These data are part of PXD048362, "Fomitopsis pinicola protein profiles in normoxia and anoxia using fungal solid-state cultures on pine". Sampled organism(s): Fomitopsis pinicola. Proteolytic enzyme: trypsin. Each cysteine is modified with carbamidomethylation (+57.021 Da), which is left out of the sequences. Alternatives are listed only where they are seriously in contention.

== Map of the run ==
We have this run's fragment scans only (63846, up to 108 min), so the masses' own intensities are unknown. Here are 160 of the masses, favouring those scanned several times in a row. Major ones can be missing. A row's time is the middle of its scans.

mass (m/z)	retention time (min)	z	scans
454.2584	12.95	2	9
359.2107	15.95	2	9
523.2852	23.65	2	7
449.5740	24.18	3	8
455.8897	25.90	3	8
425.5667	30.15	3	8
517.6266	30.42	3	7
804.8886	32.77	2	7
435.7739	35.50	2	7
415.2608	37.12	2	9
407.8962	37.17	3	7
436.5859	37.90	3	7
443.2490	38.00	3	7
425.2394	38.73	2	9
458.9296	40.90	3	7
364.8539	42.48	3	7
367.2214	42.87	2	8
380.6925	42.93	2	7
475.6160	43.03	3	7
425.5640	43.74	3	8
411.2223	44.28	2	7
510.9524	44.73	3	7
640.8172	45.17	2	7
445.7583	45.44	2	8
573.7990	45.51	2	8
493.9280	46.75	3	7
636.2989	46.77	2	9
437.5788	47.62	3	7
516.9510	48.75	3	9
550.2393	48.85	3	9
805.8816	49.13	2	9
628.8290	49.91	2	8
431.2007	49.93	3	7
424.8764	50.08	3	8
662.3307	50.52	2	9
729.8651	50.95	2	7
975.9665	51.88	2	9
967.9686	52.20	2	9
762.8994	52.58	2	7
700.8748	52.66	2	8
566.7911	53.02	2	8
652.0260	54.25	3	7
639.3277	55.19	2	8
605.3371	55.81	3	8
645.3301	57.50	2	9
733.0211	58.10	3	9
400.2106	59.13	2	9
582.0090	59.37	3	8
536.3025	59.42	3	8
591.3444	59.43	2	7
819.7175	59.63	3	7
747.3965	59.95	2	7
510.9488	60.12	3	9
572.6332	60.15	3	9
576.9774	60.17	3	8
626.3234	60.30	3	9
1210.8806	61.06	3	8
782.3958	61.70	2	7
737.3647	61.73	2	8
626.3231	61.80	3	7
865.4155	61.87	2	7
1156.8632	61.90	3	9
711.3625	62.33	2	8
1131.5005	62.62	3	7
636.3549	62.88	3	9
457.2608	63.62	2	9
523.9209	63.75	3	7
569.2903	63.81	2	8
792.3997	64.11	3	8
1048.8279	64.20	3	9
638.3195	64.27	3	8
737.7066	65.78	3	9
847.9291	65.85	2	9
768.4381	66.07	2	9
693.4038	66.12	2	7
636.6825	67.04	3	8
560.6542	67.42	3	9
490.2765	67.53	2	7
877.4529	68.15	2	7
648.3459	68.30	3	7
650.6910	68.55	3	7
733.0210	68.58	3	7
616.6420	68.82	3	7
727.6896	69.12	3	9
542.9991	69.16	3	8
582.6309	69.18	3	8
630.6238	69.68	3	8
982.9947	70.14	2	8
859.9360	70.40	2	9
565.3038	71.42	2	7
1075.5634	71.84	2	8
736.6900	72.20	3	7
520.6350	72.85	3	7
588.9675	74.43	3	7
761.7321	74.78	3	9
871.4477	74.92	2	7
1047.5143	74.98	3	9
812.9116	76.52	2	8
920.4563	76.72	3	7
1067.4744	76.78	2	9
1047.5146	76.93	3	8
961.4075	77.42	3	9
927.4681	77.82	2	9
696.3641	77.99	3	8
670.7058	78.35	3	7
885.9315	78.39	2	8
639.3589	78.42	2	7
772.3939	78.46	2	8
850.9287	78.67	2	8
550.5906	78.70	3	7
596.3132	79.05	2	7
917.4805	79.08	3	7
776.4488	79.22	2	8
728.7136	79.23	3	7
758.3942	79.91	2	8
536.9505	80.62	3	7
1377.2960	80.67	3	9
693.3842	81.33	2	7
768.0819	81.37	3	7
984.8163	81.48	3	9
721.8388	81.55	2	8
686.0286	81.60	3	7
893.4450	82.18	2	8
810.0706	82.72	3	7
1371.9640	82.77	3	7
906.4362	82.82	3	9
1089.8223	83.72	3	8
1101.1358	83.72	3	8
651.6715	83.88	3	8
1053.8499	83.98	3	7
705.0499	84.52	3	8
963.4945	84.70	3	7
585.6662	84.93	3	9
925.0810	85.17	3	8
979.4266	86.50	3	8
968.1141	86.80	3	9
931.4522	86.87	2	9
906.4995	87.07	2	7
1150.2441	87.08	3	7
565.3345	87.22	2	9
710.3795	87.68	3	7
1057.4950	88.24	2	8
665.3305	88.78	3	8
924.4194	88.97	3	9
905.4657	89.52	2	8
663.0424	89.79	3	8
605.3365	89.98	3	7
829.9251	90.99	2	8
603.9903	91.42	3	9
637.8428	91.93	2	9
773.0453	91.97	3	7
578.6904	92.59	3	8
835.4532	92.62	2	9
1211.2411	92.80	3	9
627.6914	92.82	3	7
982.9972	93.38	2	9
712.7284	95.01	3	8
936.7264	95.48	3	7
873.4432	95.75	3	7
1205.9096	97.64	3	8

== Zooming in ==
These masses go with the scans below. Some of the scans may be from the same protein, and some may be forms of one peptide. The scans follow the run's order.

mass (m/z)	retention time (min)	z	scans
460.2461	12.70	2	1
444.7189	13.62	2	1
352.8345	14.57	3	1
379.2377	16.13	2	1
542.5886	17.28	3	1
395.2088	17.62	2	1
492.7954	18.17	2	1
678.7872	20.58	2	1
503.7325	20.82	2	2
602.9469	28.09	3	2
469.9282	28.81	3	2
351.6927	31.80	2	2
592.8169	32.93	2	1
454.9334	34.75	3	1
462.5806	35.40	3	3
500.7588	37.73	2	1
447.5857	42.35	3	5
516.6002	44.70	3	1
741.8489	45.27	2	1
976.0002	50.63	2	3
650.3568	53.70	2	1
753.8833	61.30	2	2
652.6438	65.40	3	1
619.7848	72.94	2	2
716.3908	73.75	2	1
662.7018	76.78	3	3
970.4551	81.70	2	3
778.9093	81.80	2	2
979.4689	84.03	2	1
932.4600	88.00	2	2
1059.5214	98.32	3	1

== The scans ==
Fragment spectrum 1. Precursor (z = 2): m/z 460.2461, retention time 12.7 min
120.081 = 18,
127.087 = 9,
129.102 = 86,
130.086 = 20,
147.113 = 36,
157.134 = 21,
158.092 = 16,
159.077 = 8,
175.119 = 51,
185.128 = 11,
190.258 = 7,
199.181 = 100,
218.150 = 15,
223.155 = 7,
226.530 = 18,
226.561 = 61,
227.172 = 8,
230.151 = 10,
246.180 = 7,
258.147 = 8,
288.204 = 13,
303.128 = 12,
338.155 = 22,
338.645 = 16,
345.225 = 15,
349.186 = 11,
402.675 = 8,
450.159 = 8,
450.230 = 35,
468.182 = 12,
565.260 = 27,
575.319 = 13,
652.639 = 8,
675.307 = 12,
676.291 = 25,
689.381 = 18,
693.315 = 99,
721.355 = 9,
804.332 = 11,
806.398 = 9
Rank 1: LIQDTSSR, 99%
Source protein: Tubulin-specific chaperone A (FOMPIDRAFT_51469, S8FQE2, Fomitopsis schrenkii)
Peaks accounted for:
mz,ion
175.12,y1
349.19,y3
450.23,y4
565.26,y5
693.32,y6
806.40,y7
227.17,b2
158.09,y1-NH3
675.31,y6-H2O
676.29,y6-NH3
338.16,y6-H2O^2
338.65,y6-NH3^2
199.18,a2

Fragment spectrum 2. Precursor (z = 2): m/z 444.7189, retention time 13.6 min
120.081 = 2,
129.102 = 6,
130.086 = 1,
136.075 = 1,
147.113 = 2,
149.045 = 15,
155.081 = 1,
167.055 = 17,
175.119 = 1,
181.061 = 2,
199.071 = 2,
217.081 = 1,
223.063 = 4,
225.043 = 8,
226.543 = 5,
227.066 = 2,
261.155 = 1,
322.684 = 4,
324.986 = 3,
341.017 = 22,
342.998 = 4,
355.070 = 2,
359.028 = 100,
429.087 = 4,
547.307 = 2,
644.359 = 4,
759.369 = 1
Rank 1: EDPGTIEK, 90%
Source protein: Small GTPase rac1p (FOMPIDRAFT_1022087, S8EI58, Fomitopsis schrenkii)
Peaks accounted for:
mz,ion
147.11,y1
547.31,y5
644.36,y6
322.68,y6^2
129.10,y1-H2O
130.09,y1-NH3
227.07,b2-H2O
217.08,a2

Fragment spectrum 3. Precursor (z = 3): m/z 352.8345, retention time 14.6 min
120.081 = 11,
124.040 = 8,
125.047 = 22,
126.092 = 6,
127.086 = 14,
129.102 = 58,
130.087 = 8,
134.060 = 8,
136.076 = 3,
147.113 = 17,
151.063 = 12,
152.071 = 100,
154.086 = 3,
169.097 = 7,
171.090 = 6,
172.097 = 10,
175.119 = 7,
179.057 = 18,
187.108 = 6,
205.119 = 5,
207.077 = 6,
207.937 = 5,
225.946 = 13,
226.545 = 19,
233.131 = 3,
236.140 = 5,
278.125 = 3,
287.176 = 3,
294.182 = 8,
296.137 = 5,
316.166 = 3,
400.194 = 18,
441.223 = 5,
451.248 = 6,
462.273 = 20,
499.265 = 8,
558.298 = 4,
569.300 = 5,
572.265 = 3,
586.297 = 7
Rank 1: QQDLMHER, 90%
Source protein: CNH-domain-containing protein (FOMPIDRAFT_1142932, S8EEJ6, Fomitopsis schrenkii)
Peaks accounted for:
mz,ion
175.12,y1
441.22,y3
572.27,y4
278.13,y4-NH3^2

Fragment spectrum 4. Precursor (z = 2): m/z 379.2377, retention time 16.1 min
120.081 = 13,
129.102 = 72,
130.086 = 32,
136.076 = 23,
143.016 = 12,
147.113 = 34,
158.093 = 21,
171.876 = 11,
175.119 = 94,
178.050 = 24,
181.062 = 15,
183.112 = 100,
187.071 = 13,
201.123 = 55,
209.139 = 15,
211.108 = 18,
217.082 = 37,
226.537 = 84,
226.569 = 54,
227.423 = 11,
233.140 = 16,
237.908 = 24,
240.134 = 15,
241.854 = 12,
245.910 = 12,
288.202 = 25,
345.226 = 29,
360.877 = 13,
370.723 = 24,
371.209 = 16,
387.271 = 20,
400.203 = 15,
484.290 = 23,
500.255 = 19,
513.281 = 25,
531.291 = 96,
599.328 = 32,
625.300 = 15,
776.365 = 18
Rank 1: no reliable match

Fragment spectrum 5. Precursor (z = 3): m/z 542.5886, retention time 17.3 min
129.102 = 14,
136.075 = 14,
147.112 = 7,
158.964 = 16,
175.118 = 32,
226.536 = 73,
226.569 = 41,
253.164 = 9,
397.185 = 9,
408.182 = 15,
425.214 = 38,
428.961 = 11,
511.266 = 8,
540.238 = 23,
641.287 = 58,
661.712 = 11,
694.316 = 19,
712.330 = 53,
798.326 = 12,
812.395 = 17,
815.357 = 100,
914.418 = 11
Rank 1: IRDGSNGDVATDSYR, 90%
Source protein: beta-glucosidase (FOMPIDRAFT_48442, S8E1Z4, Fomitopsis schrenkii)
Peaks accounted for:
mz,ion
175.12,y1
425.21,y3
540.24,y4
641.29,y5
712.33,y6
815.36,b8
408.18,b8^2
914.42,b9
694.32,y6-H2O
253.16,b2-NH3
511.27,b5-H2O
798.33,b8-NH3
136.08,imm(Y)

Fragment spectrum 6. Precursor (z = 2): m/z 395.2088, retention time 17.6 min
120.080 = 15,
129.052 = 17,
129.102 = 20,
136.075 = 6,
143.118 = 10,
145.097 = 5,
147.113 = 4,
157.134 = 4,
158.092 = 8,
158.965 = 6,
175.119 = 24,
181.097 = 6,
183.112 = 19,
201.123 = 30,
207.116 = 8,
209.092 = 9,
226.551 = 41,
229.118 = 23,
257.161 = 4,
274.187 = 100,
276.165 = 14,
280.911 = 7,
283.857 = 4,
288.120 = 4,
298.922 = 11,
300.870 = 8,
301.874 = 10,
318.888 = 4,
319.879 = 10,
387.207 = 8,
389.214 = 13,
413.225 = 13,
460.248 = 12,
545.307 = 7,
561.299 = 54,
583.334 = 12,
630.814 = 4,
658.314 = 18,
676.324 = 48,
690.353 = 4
Rank 1: LDTADVR, 99%
Source protein: SMP-30/Gluconolactonase/LRE-like region domain-containing protein (FOMPIDRAFT_1124674, S8FCI6, Fomitopsis schrenkii)
Peaks accounted for:
mz,ion
175.12,y1
274.19,y2
389.21,y3
460.25,y4
561.30,y5
676.32,y6
229.12,b2
158.09,y1-NH3
257.16,y2-NH3
658.31,y6-H2O
201.12,a2
288.12,int(DTA)

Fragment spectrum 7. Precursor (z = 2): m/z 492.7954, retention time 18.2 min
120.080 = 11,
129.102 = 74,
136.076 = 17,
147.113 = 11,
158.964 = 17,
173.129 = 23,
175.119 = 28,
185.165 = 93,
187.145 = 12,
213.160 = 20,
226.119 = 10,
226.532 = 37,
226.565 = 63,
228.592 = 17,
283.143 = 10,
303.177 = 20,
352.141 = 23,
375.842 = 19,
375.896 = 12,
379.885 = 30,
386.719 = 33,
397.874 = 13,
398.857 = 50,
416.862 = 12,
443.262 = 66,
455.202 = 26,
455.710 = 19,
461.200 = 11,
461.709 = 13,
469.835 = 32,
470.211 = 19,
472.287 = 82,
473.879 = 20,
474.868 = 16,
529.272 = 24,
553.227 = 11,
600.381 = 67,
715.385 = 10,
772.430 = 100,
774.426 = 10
Rank 1: VLGDKPSIR, 99%
Source protein: SMP-30/Gluconolactonase/LRE-like region domain-containing protein (FOMPIDRAFT_1124674, S8FCI6, Fomitopsis schrenkii)
Peaks accounted for:
mz,ion
175.12,y1
472.29,y4
600.38,y5
772.43,y7
386.72,y7^2
443.26,y8^2
213.16,b2
185.17,a2

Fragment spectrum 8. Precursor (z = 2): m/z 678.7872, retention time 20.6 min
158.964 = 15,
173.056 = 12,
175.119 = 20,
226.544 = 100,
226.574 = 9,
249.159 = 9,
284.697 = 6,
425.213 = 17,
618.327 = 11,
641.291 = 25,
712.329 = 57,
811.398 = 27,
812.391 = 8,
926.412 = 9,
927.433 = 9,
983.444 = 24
Relative to scan 5, the neutral mass is about 269.18 Da lighter. Recurring here: that scan's y1, y3, y5 and y6.
Rank 1: DGSNGDVATDSYR, 99%
Source protein: beta-glucosidase (FOMPIDRAFT_48442, S8E1Z4, Fomitopsis schrenkii)
Peaks accounted for:
mz,ion
175.12,y1
425.21,y3
641.29,y5
712.33,y6
811.40,y7
926.41,y8
983.44,y9
173.06,b2

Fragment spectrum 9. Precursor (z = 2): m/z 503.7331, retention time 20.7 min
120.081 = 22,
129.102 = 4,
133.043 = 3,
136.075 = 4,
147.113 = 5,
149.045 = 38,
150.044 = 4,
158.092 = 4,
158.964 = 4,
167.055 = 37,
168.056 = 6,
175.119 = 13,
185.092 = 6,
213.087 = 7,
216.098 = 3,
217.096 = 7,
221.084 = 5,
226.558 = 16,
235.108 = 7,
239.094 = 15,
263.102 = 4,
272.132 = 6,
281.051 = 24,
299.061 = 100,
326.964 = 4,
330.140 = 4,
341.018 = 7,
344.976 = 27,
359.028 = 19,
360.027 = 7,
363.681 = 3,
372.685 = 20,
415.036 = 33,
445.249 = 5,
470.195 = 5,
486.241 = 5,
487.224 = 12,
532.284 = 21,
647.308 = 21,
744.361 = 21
Rank 1: FDPDSGNVR, 99%
Source protein: SMP-30/Gluconolactonase/LRE-like region domain-containing protein (FOMPIDRAFT_1124674, S8FCI6, Fomitopsis schrenkii)
Peaks accounted for:
mz,ion
175.12,y1
445.25,y4
532.28,y5
647.31,y6
744.36,y7
372.69,y7^2
263.10,b2
158.09,y1-NH3
363.68,y7-H2O^2
235.11,a2
120.08,imm(F)

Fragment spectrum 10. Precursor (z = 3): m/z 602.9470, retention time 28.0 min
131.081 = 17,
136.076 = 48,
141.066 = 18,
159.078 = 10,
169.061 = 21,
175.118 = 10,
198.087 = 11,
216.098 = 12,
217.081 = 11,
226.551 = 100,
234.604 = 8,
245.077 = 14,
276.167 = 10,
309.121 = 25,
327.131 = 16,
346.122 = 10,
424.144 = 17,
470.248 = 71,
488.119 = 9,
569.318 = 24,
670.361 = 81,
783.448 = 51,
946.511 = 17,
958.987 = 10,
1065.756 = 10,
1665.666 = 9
Rank 1: EGGTDETNGYITVGHTR, 90%
Source protein: beta-glucosidase (FOMPIDRAFT_48442, S8E1Z4, Fomitopsis schrenkii)
Peaks accounted for:
mz,ion
175.12,y1
276.17,y2
470.25,y4
569.32,y5
670.36,y6
783.45,y7
946.51,y8
169.06,b2-H2O
327.13,b4-H2O
159.08,a2
216.10,a3
217.08,int(TD)
245.08,int(DE)
346.12,int(TDE)
136.08,imm(Y)

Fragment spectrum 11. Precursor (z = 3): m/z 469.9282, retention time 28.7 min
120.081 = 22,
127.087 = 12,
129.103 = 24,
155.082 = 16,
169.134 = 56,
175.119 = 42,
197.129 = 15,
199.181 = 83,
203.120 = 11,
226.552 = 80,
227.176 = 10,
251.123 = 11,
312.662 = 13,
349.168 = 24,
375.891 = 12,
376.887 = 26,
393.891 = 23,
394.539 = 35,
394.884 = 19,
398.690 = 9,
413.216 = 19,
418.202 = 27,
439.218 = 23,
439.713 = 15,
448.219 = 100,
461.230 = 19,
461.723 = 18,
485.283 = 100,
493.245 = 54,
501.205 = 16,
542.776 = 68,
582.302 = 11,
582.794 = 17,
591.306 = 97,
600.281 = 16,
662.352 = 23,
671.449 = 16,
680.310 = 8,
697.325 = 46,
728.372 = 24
Rank 1: LIPVGGRDDPVNR, 90%
Source protein: beta-glucosidase (FOMPIDRAFT_48442, S8E1Z4, Fomitopsis schrenkii)
Peaks accounted for:
mz,ion
175.12,y1
485.28,y4
493.25,y9^2
542.78,y10^2
591.31,y11^2
394.54,y11^3
227.18,b2
582.30,y5-H2O
697.33,y6-H2O
349.17,y6-H2O^2
582.79,y11-NH3^2
199.18,a2
169.13,int(PV-CO)
197.13,int(PV)

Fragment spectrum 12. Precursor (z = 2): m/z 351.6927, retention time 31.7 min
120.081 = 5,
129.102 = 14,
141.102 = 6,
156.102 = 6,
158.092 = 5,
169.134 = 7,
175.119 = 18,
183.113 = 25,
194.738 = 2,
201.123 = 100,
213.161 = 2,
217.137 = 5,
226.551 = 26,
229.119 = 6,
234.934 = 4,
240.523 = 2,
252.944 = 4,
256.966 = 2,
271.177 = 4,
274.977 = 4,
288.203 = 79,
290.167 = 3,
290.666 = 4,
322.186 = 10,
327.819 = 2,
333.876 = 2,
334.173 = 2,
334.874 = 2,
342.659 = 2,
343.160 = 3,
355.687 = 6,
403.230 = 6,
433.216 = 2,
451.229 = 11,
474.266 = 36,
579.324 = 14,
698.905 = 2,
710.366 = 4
Rank 1: LDAAQGK, 80%
Source protein: Amidohydrolase-related domain-containing protein (DAEQUDRAFT_662315, A0A165TGL4, Daedalea quercina), if the peptide is right
Peaks accounted for:
mz,ion
403.23,y4
474.27,y5
229.12,b2
129.10,y1-H2O
201.12,a2

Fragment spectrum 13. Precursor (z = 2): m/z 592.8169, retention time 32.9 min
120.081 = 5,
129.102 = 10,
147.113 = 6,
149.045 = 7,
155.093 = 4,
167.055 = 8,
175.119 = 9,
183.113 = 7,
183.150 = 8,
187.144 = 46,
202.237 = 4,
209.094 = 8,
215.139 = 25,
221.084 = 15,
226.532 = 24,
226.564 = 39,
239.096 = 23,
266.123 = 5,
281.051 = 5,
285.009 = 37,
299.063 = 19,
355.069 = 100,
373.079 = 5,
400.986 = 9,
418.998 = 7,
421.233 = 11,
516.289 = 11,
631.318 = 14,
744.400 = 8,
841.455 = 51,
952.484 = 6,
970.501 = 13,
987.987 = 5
Rank 1: TLEPIDQNVR, 99%
Source protein: CNH-domain-containing protein (FOMPIDRAFT_1142932, S8EEJ6, Fomitopsis schrenkii)
Peaks accounted for:
mz,ion
175.12,y1
516.29,y4
631.32,y5
744.40,y6
841.46,y7
421.23,y7^2
970.50,y8
215.14,b2
952.48,y8-H2O
187.14,a2

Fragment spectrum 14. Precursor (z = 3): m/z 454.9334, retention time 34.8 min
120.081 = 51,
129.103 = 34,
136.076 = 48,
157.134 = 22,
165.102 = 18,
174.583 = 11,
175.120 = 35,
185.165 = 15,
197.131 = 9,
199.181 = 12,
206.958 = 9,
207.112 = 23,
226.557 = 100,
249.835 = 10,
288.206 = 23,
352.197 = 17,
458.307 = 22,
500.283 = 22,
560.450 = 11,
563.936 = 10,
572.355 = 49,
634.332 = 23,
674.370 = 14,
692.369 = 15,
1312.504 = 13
Rank 1: ITHPVGSVNGILR, 99%
Source protein: Oxysterol-binding protein (DAEQUDRAFT_725323, A0A165R834, Daedalea quercina)
Peaks accounted for:
mz,ion
175.12,y1
288.21,y2
458.31,y4
572.36,y5
352.20,b3
692.37,b7
197.13,b2-H2O
674.37,b7-H2O

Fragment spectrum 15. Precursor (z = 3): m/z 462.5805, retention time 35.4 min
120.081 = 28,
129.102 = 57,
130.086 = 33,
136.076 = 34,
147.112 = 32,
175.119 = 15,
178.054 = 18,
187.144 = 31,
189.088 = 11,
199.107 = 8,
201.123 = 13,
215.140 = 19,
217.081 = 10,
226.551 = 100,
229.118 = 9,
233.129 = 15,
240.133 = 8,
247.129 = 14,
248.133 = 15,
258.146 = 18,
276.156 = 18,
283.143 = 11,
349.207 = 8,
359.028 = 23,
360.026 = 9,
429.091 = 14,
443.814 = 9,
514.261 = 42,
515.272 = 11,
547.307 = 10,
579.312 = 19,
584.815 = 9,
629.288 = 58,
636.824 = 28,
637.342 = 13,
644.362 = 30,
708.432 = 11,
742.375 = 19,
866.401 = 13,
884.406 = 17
Against scan 2, this peptide measures about 497.30 Da heavier. The peaks in common include that scan's y1, y5 and y6.
Rank 1: LDLREDPGTIEK, 99%
Source protein: Small GTPase rac1p (FOMPIDRAFT_1022087, S8EI58, Fomitopsis schrenkii)
Peaks accounted for:
mz,ion
147.11,y1
276.16,y2
547.31,y5
644.36,y6
579.31,y10^2
636.82,y11^2
229.12,b2
742.38,b6
129.10,y1-H2O
130.09,y1-NH3
258.15,y2-H2O
514.26,y9-NH3^2
201.12,a2

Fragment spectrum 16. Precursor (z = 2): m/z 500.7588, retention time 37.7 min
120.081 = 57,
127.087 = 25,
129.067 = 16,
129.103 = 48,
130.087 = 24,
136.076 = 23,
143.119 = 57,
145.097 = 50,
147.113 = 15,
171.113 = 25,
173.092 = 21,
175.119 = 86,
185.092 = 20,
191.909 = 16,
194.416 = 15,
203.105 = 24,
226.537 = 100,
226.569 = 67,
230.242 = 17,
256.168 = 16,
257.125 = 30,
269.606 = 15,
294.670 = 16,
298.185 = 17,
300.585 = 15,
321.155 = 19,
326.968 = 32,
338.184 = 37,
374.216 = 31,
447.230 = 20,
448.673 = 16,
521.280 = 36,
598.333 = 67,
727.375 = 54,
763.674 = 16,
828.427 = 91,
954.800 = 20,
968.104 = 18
Rank 1: ATTEFIYR, 99%
Source protein: Threonine dehydratase (FOMPIDRAFT_1113583, S8EK27, Fomitopsis schrenkii)
Peaks accounted for:
mz,ion
175.12,y1
338.18,y2
598.33,y4
727.38,y5
828.43,y6
173.09,b2
321.16,y2-NH3
145.10,a2
120.08,imm(F)
136.08,imm(Y)

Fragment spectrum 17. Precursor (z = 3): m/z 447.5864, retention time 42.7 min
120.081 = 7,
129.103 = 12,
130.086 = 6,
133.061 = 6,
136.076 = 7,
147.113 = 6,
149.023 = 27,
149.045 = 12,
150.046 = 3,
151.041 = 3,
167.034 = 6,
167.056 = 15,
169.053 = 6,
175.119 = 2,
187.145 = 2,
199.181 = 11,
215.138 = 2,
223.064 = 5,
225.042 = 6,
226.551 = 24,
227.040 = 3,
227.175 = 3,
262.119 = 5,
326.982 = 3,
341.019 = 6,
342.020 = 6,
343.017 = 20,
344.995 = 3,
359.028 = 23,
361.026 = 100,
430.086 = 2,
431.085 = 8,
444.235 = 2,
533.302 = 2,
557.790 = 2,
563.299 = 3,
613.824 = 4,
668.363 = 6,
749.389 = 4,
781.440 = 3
Rank 1: no reliable match

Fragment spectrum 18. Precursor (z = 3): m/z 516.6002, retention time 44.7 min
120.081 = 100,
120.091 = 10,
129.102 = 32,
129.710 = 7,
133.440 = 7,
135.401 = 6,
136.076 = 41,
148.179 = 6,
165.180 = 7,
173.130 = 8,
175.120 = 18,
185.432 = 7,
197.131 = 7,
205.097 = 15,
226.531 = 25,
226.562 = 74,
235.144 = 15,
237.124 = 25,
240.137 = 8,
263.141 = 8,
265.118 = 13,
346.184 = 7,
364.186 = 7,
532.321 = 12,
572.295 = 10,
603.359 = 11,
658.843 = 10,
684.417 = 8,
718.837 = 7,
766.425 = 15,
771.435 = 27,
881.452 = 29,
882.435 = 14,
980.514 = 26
Rank 1: FGVTYVDYATQKR, 99%
Source protein: beta-glucosidase (FOMPIDRAFT_48442, S8E1Z4, Fomitopsis schrenkii)
Peaks accounted for:
mz,ion
175.12,y1
532.32,y4
603.36,y5
766.43,y6
881.45,y7
980.51,y8
572.30,y9^2
205.10,b2
235.14,int(YV-CO)
237.12,int(TY-CO)
263.14,int(YV)
265.12,int(TY)
364.19,int(VTY)
120.08,imm(F)
136.08,imm(Y)

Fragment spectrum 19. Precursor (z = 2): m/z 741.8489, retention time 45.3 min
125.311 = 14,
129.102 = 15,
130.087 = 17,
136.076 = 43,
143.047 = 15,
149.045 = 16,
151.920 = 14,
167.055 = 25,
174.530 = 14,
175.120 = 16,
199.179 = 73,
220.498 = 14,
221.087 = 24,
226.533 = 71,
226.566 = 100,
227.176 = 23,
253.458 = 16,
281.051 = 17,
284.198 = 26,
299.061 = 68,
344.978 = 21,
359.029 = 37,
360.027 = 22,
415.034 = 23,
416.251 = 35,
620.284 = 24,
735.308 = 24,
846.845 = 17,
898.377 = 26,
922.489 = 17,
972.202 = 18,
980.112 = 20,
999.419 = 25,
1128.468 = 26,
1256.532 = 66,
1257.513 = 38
Rank 1: IIGAETYDGDAMAR, 99%
Source protein: Threonine dehydratase (FOMPIDRAFT_1113583, S8EK27, Fomitopsis schrenkii)
Peaks accounted for:
mz,ion
175.12,y1
620.28,y6
735.31,y7
898.38,y8
999.42,y9
1128.47,y10
1256.53,y12
227.18,b2
284.20,b3
199.18,a2
136.08,imm(Y)

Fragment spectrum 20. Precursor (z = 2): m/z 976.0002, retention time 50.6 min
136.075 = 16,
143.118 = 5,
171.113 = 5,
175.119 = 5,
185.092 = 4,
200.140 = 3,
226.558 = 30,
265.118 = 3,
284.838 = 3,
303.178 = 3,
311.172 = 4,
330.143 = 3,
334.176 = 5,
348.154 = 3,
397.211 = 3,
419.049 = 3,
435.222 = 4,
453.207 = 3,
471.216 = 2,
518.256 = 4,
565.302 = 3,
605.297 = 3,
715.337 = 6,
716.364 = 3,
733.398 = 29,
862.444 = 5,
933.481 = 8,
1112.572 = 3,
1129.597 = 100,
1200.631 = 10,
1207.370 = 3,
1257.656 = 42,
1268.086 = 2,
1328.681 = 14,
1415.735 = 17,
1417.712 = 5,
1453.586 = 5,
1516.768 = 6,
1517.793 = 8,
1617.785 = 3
Rank 1: none found

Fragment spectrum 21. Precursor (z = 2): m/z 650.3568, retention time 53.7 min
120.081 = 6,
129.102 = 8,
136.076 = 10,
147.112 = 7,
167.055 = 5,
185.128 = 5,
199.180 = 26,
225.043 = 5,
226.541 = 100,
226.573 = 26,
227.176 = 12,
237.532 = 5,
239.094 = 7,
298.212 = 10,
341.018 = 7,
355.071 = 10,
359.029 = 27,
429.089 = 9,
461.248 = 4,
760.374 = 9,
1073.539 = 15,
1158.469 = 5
Rank 1: LIALEGNQWQK, 99%
Source protein: RINT-1 family protein (FOMPIDRAFT_1125069, S8FL77, Fomitopsis schrenkii)
Peaks accounted for:
mz,ion
147.11,y1
461.25,y3
760.37,y6
1073.54,y9
227.18,b2
298.21,b3
129.10,y1-H2O
199.18,a2

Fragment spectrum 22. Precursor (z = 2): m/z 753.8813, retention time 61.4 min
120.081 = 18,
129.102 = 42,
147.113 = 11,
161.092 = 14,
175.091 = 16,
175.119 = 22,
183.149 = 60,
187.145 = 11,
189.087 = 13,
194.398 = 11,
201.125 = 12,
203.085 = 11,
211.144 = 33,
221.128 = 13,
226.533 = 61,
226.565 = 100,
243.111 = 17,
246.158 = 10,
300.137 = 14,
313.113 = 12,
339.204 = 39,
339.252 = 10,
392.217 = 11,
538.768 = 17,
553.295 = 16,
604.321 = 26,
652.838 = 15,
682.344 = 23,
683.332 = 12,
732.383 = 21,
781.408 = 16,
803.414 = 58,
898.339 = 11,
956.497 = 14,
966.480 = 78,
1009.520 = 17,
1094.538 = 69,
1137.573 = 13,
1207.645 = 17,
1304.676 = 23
Rank 1: MAPIQYAQGVAMAR, 99%
Source protein: Small GTPase rac1p (FOMPIDRAFT_1022087, S8EI58, Fomitopsis schrenkii)
Peaks accounted for:
mz,ion
175.12,y1
246.16,y2
604.32,y6
732.38,y7
803.41,y8
966.48,y9
1094.54,y10
1304.68,y12
652.84,y12^2
203.09,b2
300.14,b3
175.09,a2
339.20,int(PIQ)
Another precursor seems to contribute: TSQNSELNNMQDLVEDYKK (3+, m/z 752.69): y1 147.11, b2 189.09, y4 553.30, y5 682.34, y6 781.41, y8 1009.52, y9 1137.57

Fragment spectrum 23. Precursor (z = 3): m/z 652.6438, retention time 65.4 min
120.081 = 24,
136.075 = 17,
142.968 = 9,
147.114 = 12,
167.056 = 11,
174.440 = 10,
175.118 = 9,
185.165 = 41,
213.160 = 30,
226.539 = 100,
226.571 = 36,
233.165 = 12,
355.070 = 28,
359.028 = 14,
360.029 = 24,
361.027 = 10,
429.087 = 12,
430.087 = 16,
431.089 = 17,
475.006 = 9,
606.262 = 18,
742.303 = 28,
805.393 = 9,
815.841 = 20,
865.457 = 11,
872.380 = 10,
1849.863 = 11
Rank 1: VILFGDDFDEAKAECAR, 90%
Source protein: Threonine dehydratase (FOMPIDRAFT_1113583, S8EK27, Fomitopsis schrenkii)
Peaks accounted for:
mz,ion
175.12,y1
606.26,y5
805.39,y7
742.30,y13^2
815.84,y14^2
872.38,y15^2
213.16,b2
185.17,a2
120.08,imm(F)

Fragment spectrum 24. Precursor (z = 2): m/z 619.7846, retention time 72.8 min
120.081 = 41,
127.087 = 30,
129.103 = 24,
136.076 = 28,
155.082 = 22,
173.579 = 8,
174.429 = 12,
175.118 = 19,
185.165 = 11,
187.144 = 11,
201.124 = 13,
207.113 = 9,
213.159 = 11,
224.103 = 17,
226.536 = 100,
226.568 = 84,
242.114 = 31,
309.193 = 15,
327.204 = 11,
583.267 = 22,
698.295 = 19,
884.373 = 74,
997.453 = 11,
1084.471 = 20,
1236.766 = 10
Rank 1: GPSIWDTFCR, 99%
Source protein: beta-glucosidase (FOMPIDRAFT_48442, S8E1Z4, Fomitopsis schrenkii)
Peaks accounted for:
mz,ion
175.12,y1
583.27,y4
698.30,y5
884.37,y6
997.45,y7
1084.47,y8
155.08,b2
242.11,b3
224.10,b3-H2O
127.09,a2
201.12,int(SI)
120.08,imm(F)

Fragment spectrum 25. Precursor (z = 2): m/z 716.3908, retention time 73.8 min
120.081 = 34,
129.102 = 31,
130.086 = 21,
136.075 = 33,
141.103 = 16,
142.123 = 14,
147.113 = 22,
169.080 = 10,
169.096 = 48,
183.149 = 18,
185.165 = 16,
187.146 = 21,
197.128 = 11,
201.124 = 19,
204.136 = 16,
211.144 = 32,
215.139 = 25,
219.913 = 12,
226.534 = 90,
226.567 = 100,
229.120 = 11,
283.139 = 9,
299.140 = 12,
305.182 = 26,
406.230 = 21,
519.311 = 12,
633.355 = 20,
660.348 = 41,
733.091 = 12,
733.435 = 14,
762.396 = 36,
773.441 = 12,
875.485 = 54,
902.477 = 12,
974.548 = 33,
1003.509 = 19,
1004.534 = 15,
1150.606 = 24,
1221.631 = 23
Rank 1: LPAFTEDELAVVK, 90%
Source protein: beta-glucosidase (FOMPIDRAFT_48442, S8E1Z4, Fomitopsis schrenkii)
Peaks accounted for:
mz,ion
147.11,y1
773.44,y7
902.48,y8
1150.61,y10
1221.63,y11
211.14,b2
129.10,y1-H2O
130.09,y1-NH3
183.15,a2
120.08,imm(F)

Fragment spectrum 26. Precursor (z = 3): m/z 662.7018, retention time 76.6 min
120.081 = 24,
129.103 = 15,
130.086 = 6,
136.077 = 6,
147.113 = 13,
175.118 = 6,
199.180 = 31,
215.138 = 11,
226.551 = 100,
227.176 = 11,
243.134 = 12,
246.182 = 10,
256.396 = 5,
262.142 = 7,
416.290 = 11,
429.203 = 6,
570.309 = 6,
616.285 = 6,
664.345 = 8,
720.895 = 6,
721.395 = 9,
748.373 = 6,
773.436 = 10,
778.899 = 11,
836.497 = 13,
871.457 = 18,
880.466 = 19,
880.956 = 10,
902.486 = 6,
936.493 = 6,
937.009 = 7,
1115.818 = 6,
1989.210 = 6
Against scan 25, the neutral mass is about 554.32 Da heavier. Recurring here: scan 25's y1, y7 and y8.
Rank 1: IIGDRLPAFTEDELAVVK, 90%
Source protein: beta-glucosidase (FOMPIDRAFT_48442, S8E1Z4, Fomitopsis schrenkii)
Peaks accounted for:
mz,ion
147.11,y1
246.18,y2
416.29,y4
773.44,y7
902.49,y8
880.47,y16^2
937.01,y17^2
227.18,b2
836.50,b8
129.10,y1-H2O
130.09,y1-NH3
871.46,y16-H2O^2
199.18,a2
215.14,int(EL-CO)
243.13,int(EL)
120.08,imm(F)

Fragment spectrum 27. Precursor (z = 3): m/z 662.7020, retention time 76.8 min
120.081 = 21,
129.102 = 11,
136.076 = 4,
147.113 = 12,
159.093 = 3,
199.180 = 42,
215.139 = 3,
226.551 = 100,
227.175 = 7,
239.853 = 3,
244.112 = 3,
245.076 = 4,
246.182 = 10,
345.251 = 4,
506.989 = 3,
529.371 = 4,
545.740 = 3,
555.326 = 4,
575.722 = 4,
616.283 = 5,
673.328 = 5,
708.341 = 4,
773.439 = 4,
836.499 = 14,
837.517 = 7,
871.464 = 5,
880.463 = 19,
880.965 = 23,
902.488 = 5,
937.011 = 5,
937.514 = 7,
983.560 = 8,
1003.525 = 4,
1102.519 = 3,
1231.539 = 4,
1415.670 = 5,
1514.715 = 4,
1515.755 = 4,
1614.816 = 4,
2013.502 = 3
The same precursor as scan 26 and at about the same time. Shared peaks include that scan's b2, b8, y1, y2, y7, y8, y16^2 and y17^2.
Rank 1: IIGDRLPAFTEDELAVVK, 99%
Source protein: beta-glucosidase (FOMPIDRAFT_48442, S8E1Z4, Fomitopsis schrenkii)
Peaks accounted for:
mz,ion
147.11,y1
246.18,y2
345.25,y3
529.37,y5
773.44,y7
902.49,y8
1003.53,y9
880.46,y16^2
937.01,y17^2
227.18,b2
555.33,b5
836.50,b8
983.56,b9
129.10,y1-H2O
871.46,y16-H2O^2
199.18,a2
245.08,int(ED)
120.08,imm(F)
880.97,y16^2 isotope
937.51,y17^2 isotope

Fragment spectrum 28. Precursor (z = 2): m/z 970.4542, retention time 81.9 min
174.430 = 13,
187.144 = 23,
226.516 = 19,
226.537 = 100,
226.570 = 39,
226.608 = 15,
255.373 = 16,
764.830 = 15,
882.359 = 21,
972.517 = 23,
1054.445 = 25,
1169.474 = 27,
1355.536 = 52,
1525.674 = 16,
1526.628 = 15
Rank 1: TISLGLWDTAGQEDYDR, 90%
Source protein: Small GTPase rac1p (FOMPIDRAFT_1022087, S8EI58, Fomitopsis schrenkii)
Peaks accounted for:
mz,ion
882.36,y7
1054.45,y9
1169.47,y10
187.14,a2

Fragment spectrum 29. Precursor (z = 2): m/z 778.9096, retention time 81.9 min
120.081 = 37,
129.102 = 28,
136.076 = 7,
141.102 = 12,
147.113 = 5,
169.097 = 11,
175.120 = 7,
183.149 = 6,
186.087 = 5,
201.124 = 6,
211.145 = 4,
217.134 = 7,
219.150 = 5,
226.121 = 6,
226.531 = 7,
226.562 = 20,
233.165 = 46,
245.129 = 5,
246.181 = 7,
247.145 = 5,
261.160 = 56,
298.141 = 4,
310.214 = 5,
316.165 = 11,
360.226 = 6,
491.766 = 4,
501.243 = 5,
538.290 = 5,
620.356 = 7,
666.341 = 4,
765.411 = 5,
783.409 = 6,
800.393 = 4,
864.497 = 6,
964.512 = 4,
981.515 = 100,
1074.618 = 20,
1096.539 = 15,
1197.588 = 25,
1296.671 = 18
Rank 1: IFVTDPTYGFLQR, 99%
Source protein: SMP-30/Gluconolactonase/LRE-like region domain-containing protein (FOMPIDRAFT_1124674, S8FCI6, Fomitopsis schrenkii)
Peaks accounted for:
mz,ion
175.12,y1
620.36,y5
783.41,y6
981.52,y8
1096.54,y9
1197.59,y10
1296.67,y11
261.16,b2
360.23,b3
233.17,a2
201.12,int(VT)
219.15,int(FV-CO)
247.15,int(FV)
120.08,imm(F)
136.08,imm(Y)

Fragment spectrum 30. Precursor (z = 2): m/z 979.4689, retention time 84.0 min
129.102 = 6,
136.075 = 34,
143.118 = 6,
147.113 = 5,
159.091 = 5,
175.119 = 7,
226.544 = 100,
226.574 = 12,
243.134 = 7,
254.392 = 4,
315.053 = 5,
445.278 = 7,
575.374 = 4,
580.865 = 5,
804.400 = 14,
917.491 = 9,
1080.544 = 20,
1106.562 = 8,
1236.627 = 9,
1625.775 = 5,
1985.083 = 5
Rank 1: AVYGTDDGVYISNLWER, 90%
Source protein: CNH-domain-containing protein (FOMPIDRAFT_1142932, S8EEJ6, Fomitopsis schrenkii)
Peaks accounted for:
mz,ion
175.12,y1
804.40,y6
917.49,y7
1080.54,y8
1236.63,y10
143.12,a2
136.08,imm(Y)
159.09,imm(W)

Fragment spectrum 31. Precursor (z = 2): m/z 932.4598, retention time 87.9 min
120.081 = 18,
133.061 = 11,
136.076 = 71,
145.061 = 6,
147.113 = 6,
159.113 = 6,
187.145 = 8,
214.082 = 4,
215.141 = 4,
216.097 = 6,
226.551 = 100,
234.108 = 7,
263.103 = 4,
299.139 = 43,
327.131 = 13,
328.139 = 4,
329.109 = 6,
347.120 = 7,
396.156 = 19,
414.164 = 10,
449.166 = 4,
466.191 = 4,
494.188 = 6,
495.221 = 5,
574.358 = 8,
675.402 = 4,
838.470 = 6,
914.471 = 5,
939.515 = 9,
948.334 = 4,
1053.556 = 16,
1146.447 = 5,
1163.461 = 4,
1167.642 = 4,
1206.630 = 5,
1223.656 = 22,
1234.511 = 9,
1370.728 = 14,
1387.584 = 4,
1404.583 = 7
Rank 1: GSSDFFGLNTYTSQLVK, 99%
Source protein: beta-glucosidase (FOMPIDRAFT_48442, S8E1Z4, Fomitopsis schrenkii)
Peaks accounted for:
mz,ion
147.11,y1
574.36,y5
675.40,y6
838.47,y7
939.52,y8
1053.56,y9
1223.66,y11
1370.73,y12
145.06,b2
347.12,b4
494.19,b5
1206.63,y11-NH3
214.08,b3-H2O
329.11,b4-H2O
466.19,a5
216.10,int(NT)
263.10,int(DF)
120.08,imm(F)
136.08,imm(Y)

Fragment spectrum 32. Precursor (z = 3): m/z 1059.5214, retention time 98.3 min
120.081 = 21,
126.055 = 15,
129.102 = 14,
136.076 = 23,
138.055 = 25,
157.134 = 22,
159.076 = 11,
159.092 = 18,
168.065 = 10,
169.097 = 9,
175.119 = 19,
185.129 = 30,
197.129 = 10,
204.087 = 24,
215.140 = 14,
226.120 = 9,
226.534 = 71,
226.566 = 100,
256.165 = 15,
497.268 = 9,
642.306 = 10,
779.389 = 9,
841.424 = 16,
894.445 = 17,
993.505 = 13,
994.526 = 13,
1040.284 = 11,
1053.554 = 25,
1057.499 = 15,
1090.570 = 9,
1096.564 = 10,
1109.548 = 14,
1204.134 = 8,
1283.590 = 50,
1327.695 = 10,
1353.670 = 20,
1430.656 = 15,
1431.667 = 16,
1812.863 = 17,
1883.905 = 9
Rank 1: AIASQPGAIFAHEAPVWFPETDEVFFGSR, 90%
Source protein: SMP-30/Gluconolactonase/LRE-like region domain-containing protein (FOMPIDRAFT_1124674, S8FCI6, Fomitopsis schrenkii)
Peaks accounted for:
mz,ion
175.12,y1
841.42,y7
1057.50,y9
1283.59,y11
642.31,y11^2
1430.66,y12
1812.86,y15
1883.91,y16
1353.67,y24^2
185.13,b2
256.17,b3
157.13,a2
226.12,int(PGA)
120.08,imm(F)
159.09,imm(W)
1431.67,y12 isotope

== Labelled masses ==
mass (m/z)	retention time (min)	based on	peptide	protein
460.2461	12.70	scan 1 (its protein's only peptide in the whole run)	LIQDTSSR	Tubulin-specific chaperone A (S8FQE2) (rests on one peptide)
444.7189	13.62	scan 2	EDPGTIEK	Small GTPase rac1p (S8EI58)
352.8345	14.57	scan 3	QQDLMHER	CNH-domain-containing protein (S8EEJ6)
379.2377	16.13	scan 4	unlabelled	-
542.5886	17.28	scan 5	IRDGSNGDVATDSYR	beta-glucosidase (S8E1Z4)
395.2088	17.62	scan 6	LDTADVR	SMP-30/Gluconolactonase/LRE-like region domain-containing protein (S8FCI6)
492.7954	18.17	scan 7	VLGDKPSIR	SMP-30/Gluconolactonase/LRE-like region domain-containing protein (S8FCI6)
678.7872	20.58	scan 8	DGSNGDVATDSYR	beta-glucosidase (S8E1Z4)
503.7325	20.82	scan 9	FDPDSGNVR	SMP-30/Gluconolactonase/LRE-like region domain-containing protein (S8FCI6)
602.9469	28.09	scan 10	EGGTDETNGYITVGHTR	beta-glucosidase (S8E1Z4)
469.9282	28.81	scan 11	LIPVGGRDDPVNR	beta-glucosidase (S8E1Z4)
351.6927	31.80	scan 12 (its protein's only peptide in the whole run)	LDAAQGK (uncertain)	Amidohydrolase-related domain-containing protein (A0A165TGL4), if the peptide is right (rests on one peptide)
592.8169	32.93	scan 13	TLEPIDQNVR	CNH-domain-containing protein (S8EEJ6)
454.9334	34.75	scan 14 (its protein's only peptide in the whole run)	ITHPVGSVNGILR	Oxysterol-binding protein (A0A165R834) (rests on one peptide)
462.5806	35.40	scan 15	LDLREDPGTIEK	Small GTPase rac1p (S8EI58)
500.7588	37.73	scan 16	ATTEFIYR	Threonine dehydratase (S8EK27)
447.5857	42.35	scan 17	unlabelled	-
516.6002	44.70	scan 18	FGVTYVDYATQKR	beta-glucosidase (S8E1Z4)
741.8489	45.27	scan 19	IIGAETYDGDAMAR	Threonine dehydratase (S8EK27)
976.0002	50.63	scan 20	unlabelled	-
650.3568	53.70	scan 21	LIALEGNQWQK	RINT-1 family protein (S8FL77)
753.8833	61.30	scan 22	MAPIQYAQGVAMAR	Small GTPase rac1p (S8EI58)
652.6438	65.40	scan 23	VILFGDDFDEAKAECAR	Threonine dehydratase (S8EK27)
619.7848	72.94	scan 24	GPSIWDTFCR	beta-glucosidase (S8E1Z4)
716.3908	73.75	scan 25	LPAFTEDELAVVK	beta-glucosidase (S8E1Z4)
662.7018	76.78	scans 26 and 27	IIGDRLPAFTEDELAVVK	beta-glucosidase (S8E1Z4)
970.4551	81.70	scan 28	TISLGLWDTAGQEDYDR	Small GTPase rac1p (S8EI58)
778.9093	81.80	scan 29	IFVTDPTYGFLQR	SMP-30/Gluconolactonase/LRE-like region domain-containing protein (S8FCI6)
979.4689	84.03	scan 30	AVYGTDDGVYISNLWER	CNH-domain-containing protein (S8EEJ6)
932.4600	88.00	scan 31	GSSDFFGLNTYTSQLVK	beta-glucosidase (S8E1Z4)
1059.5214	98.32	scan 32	AIASQPGAIFAHEAPVWFPETDEVFFGSR	SMP-30/Gluconolactonase/LRE-like region domain-containing protein (S8FCI6)

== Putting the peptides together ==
- Scans 2, 15, 22 and 28: 4 peptides of Small GTPase rac1p (FOMPIDRAFT_1022087, S8EI58, Fomitopsis schrenkii). These scans cover residues 50-66, 117-128 and 134-147 of its 196 residues.
- Scans 3, 13 and 30: 3 peptides of CNH-domain-containing protein (FOMPIDRAFT_1142932, S8EEJ6, Fomitopsis schrenkii). These scans cover residues 614-621, 653-669 and 756-765 of its 1016 residues.
- Scans 5, 8, 10, 11, 18, 24, 25, 26, 27 and 31: 9 peptides of beta-glucosidase (FOMPIDRAFT_48442, S8E1Z4, Fomitopsis schrenkii). These scans cover residues 29-38, 43-57, 83-95, 273-324 and 431-443 of its 462 residues.
- Scans 6, 7, 9, 29 and 32: 5 peptides of SMP-30/Gluconolactonase/LRE-like region domain-containing protein (FOMPIDRAFT_1124674, S8FCI6, Fomitopsis schrenkii). These scans cover residues 83-120, 165-171, 237-249 and 263-271 of its 412 residues.
- Scans 16, 19 and 23: 3 peptides of Threonine dehydratase (FOMPIDRAFT_1113583, S8EK27, Fomitopsis schrenkii). These scans cover residues 151-167, 236-249 and 392-399 of its 545 residues.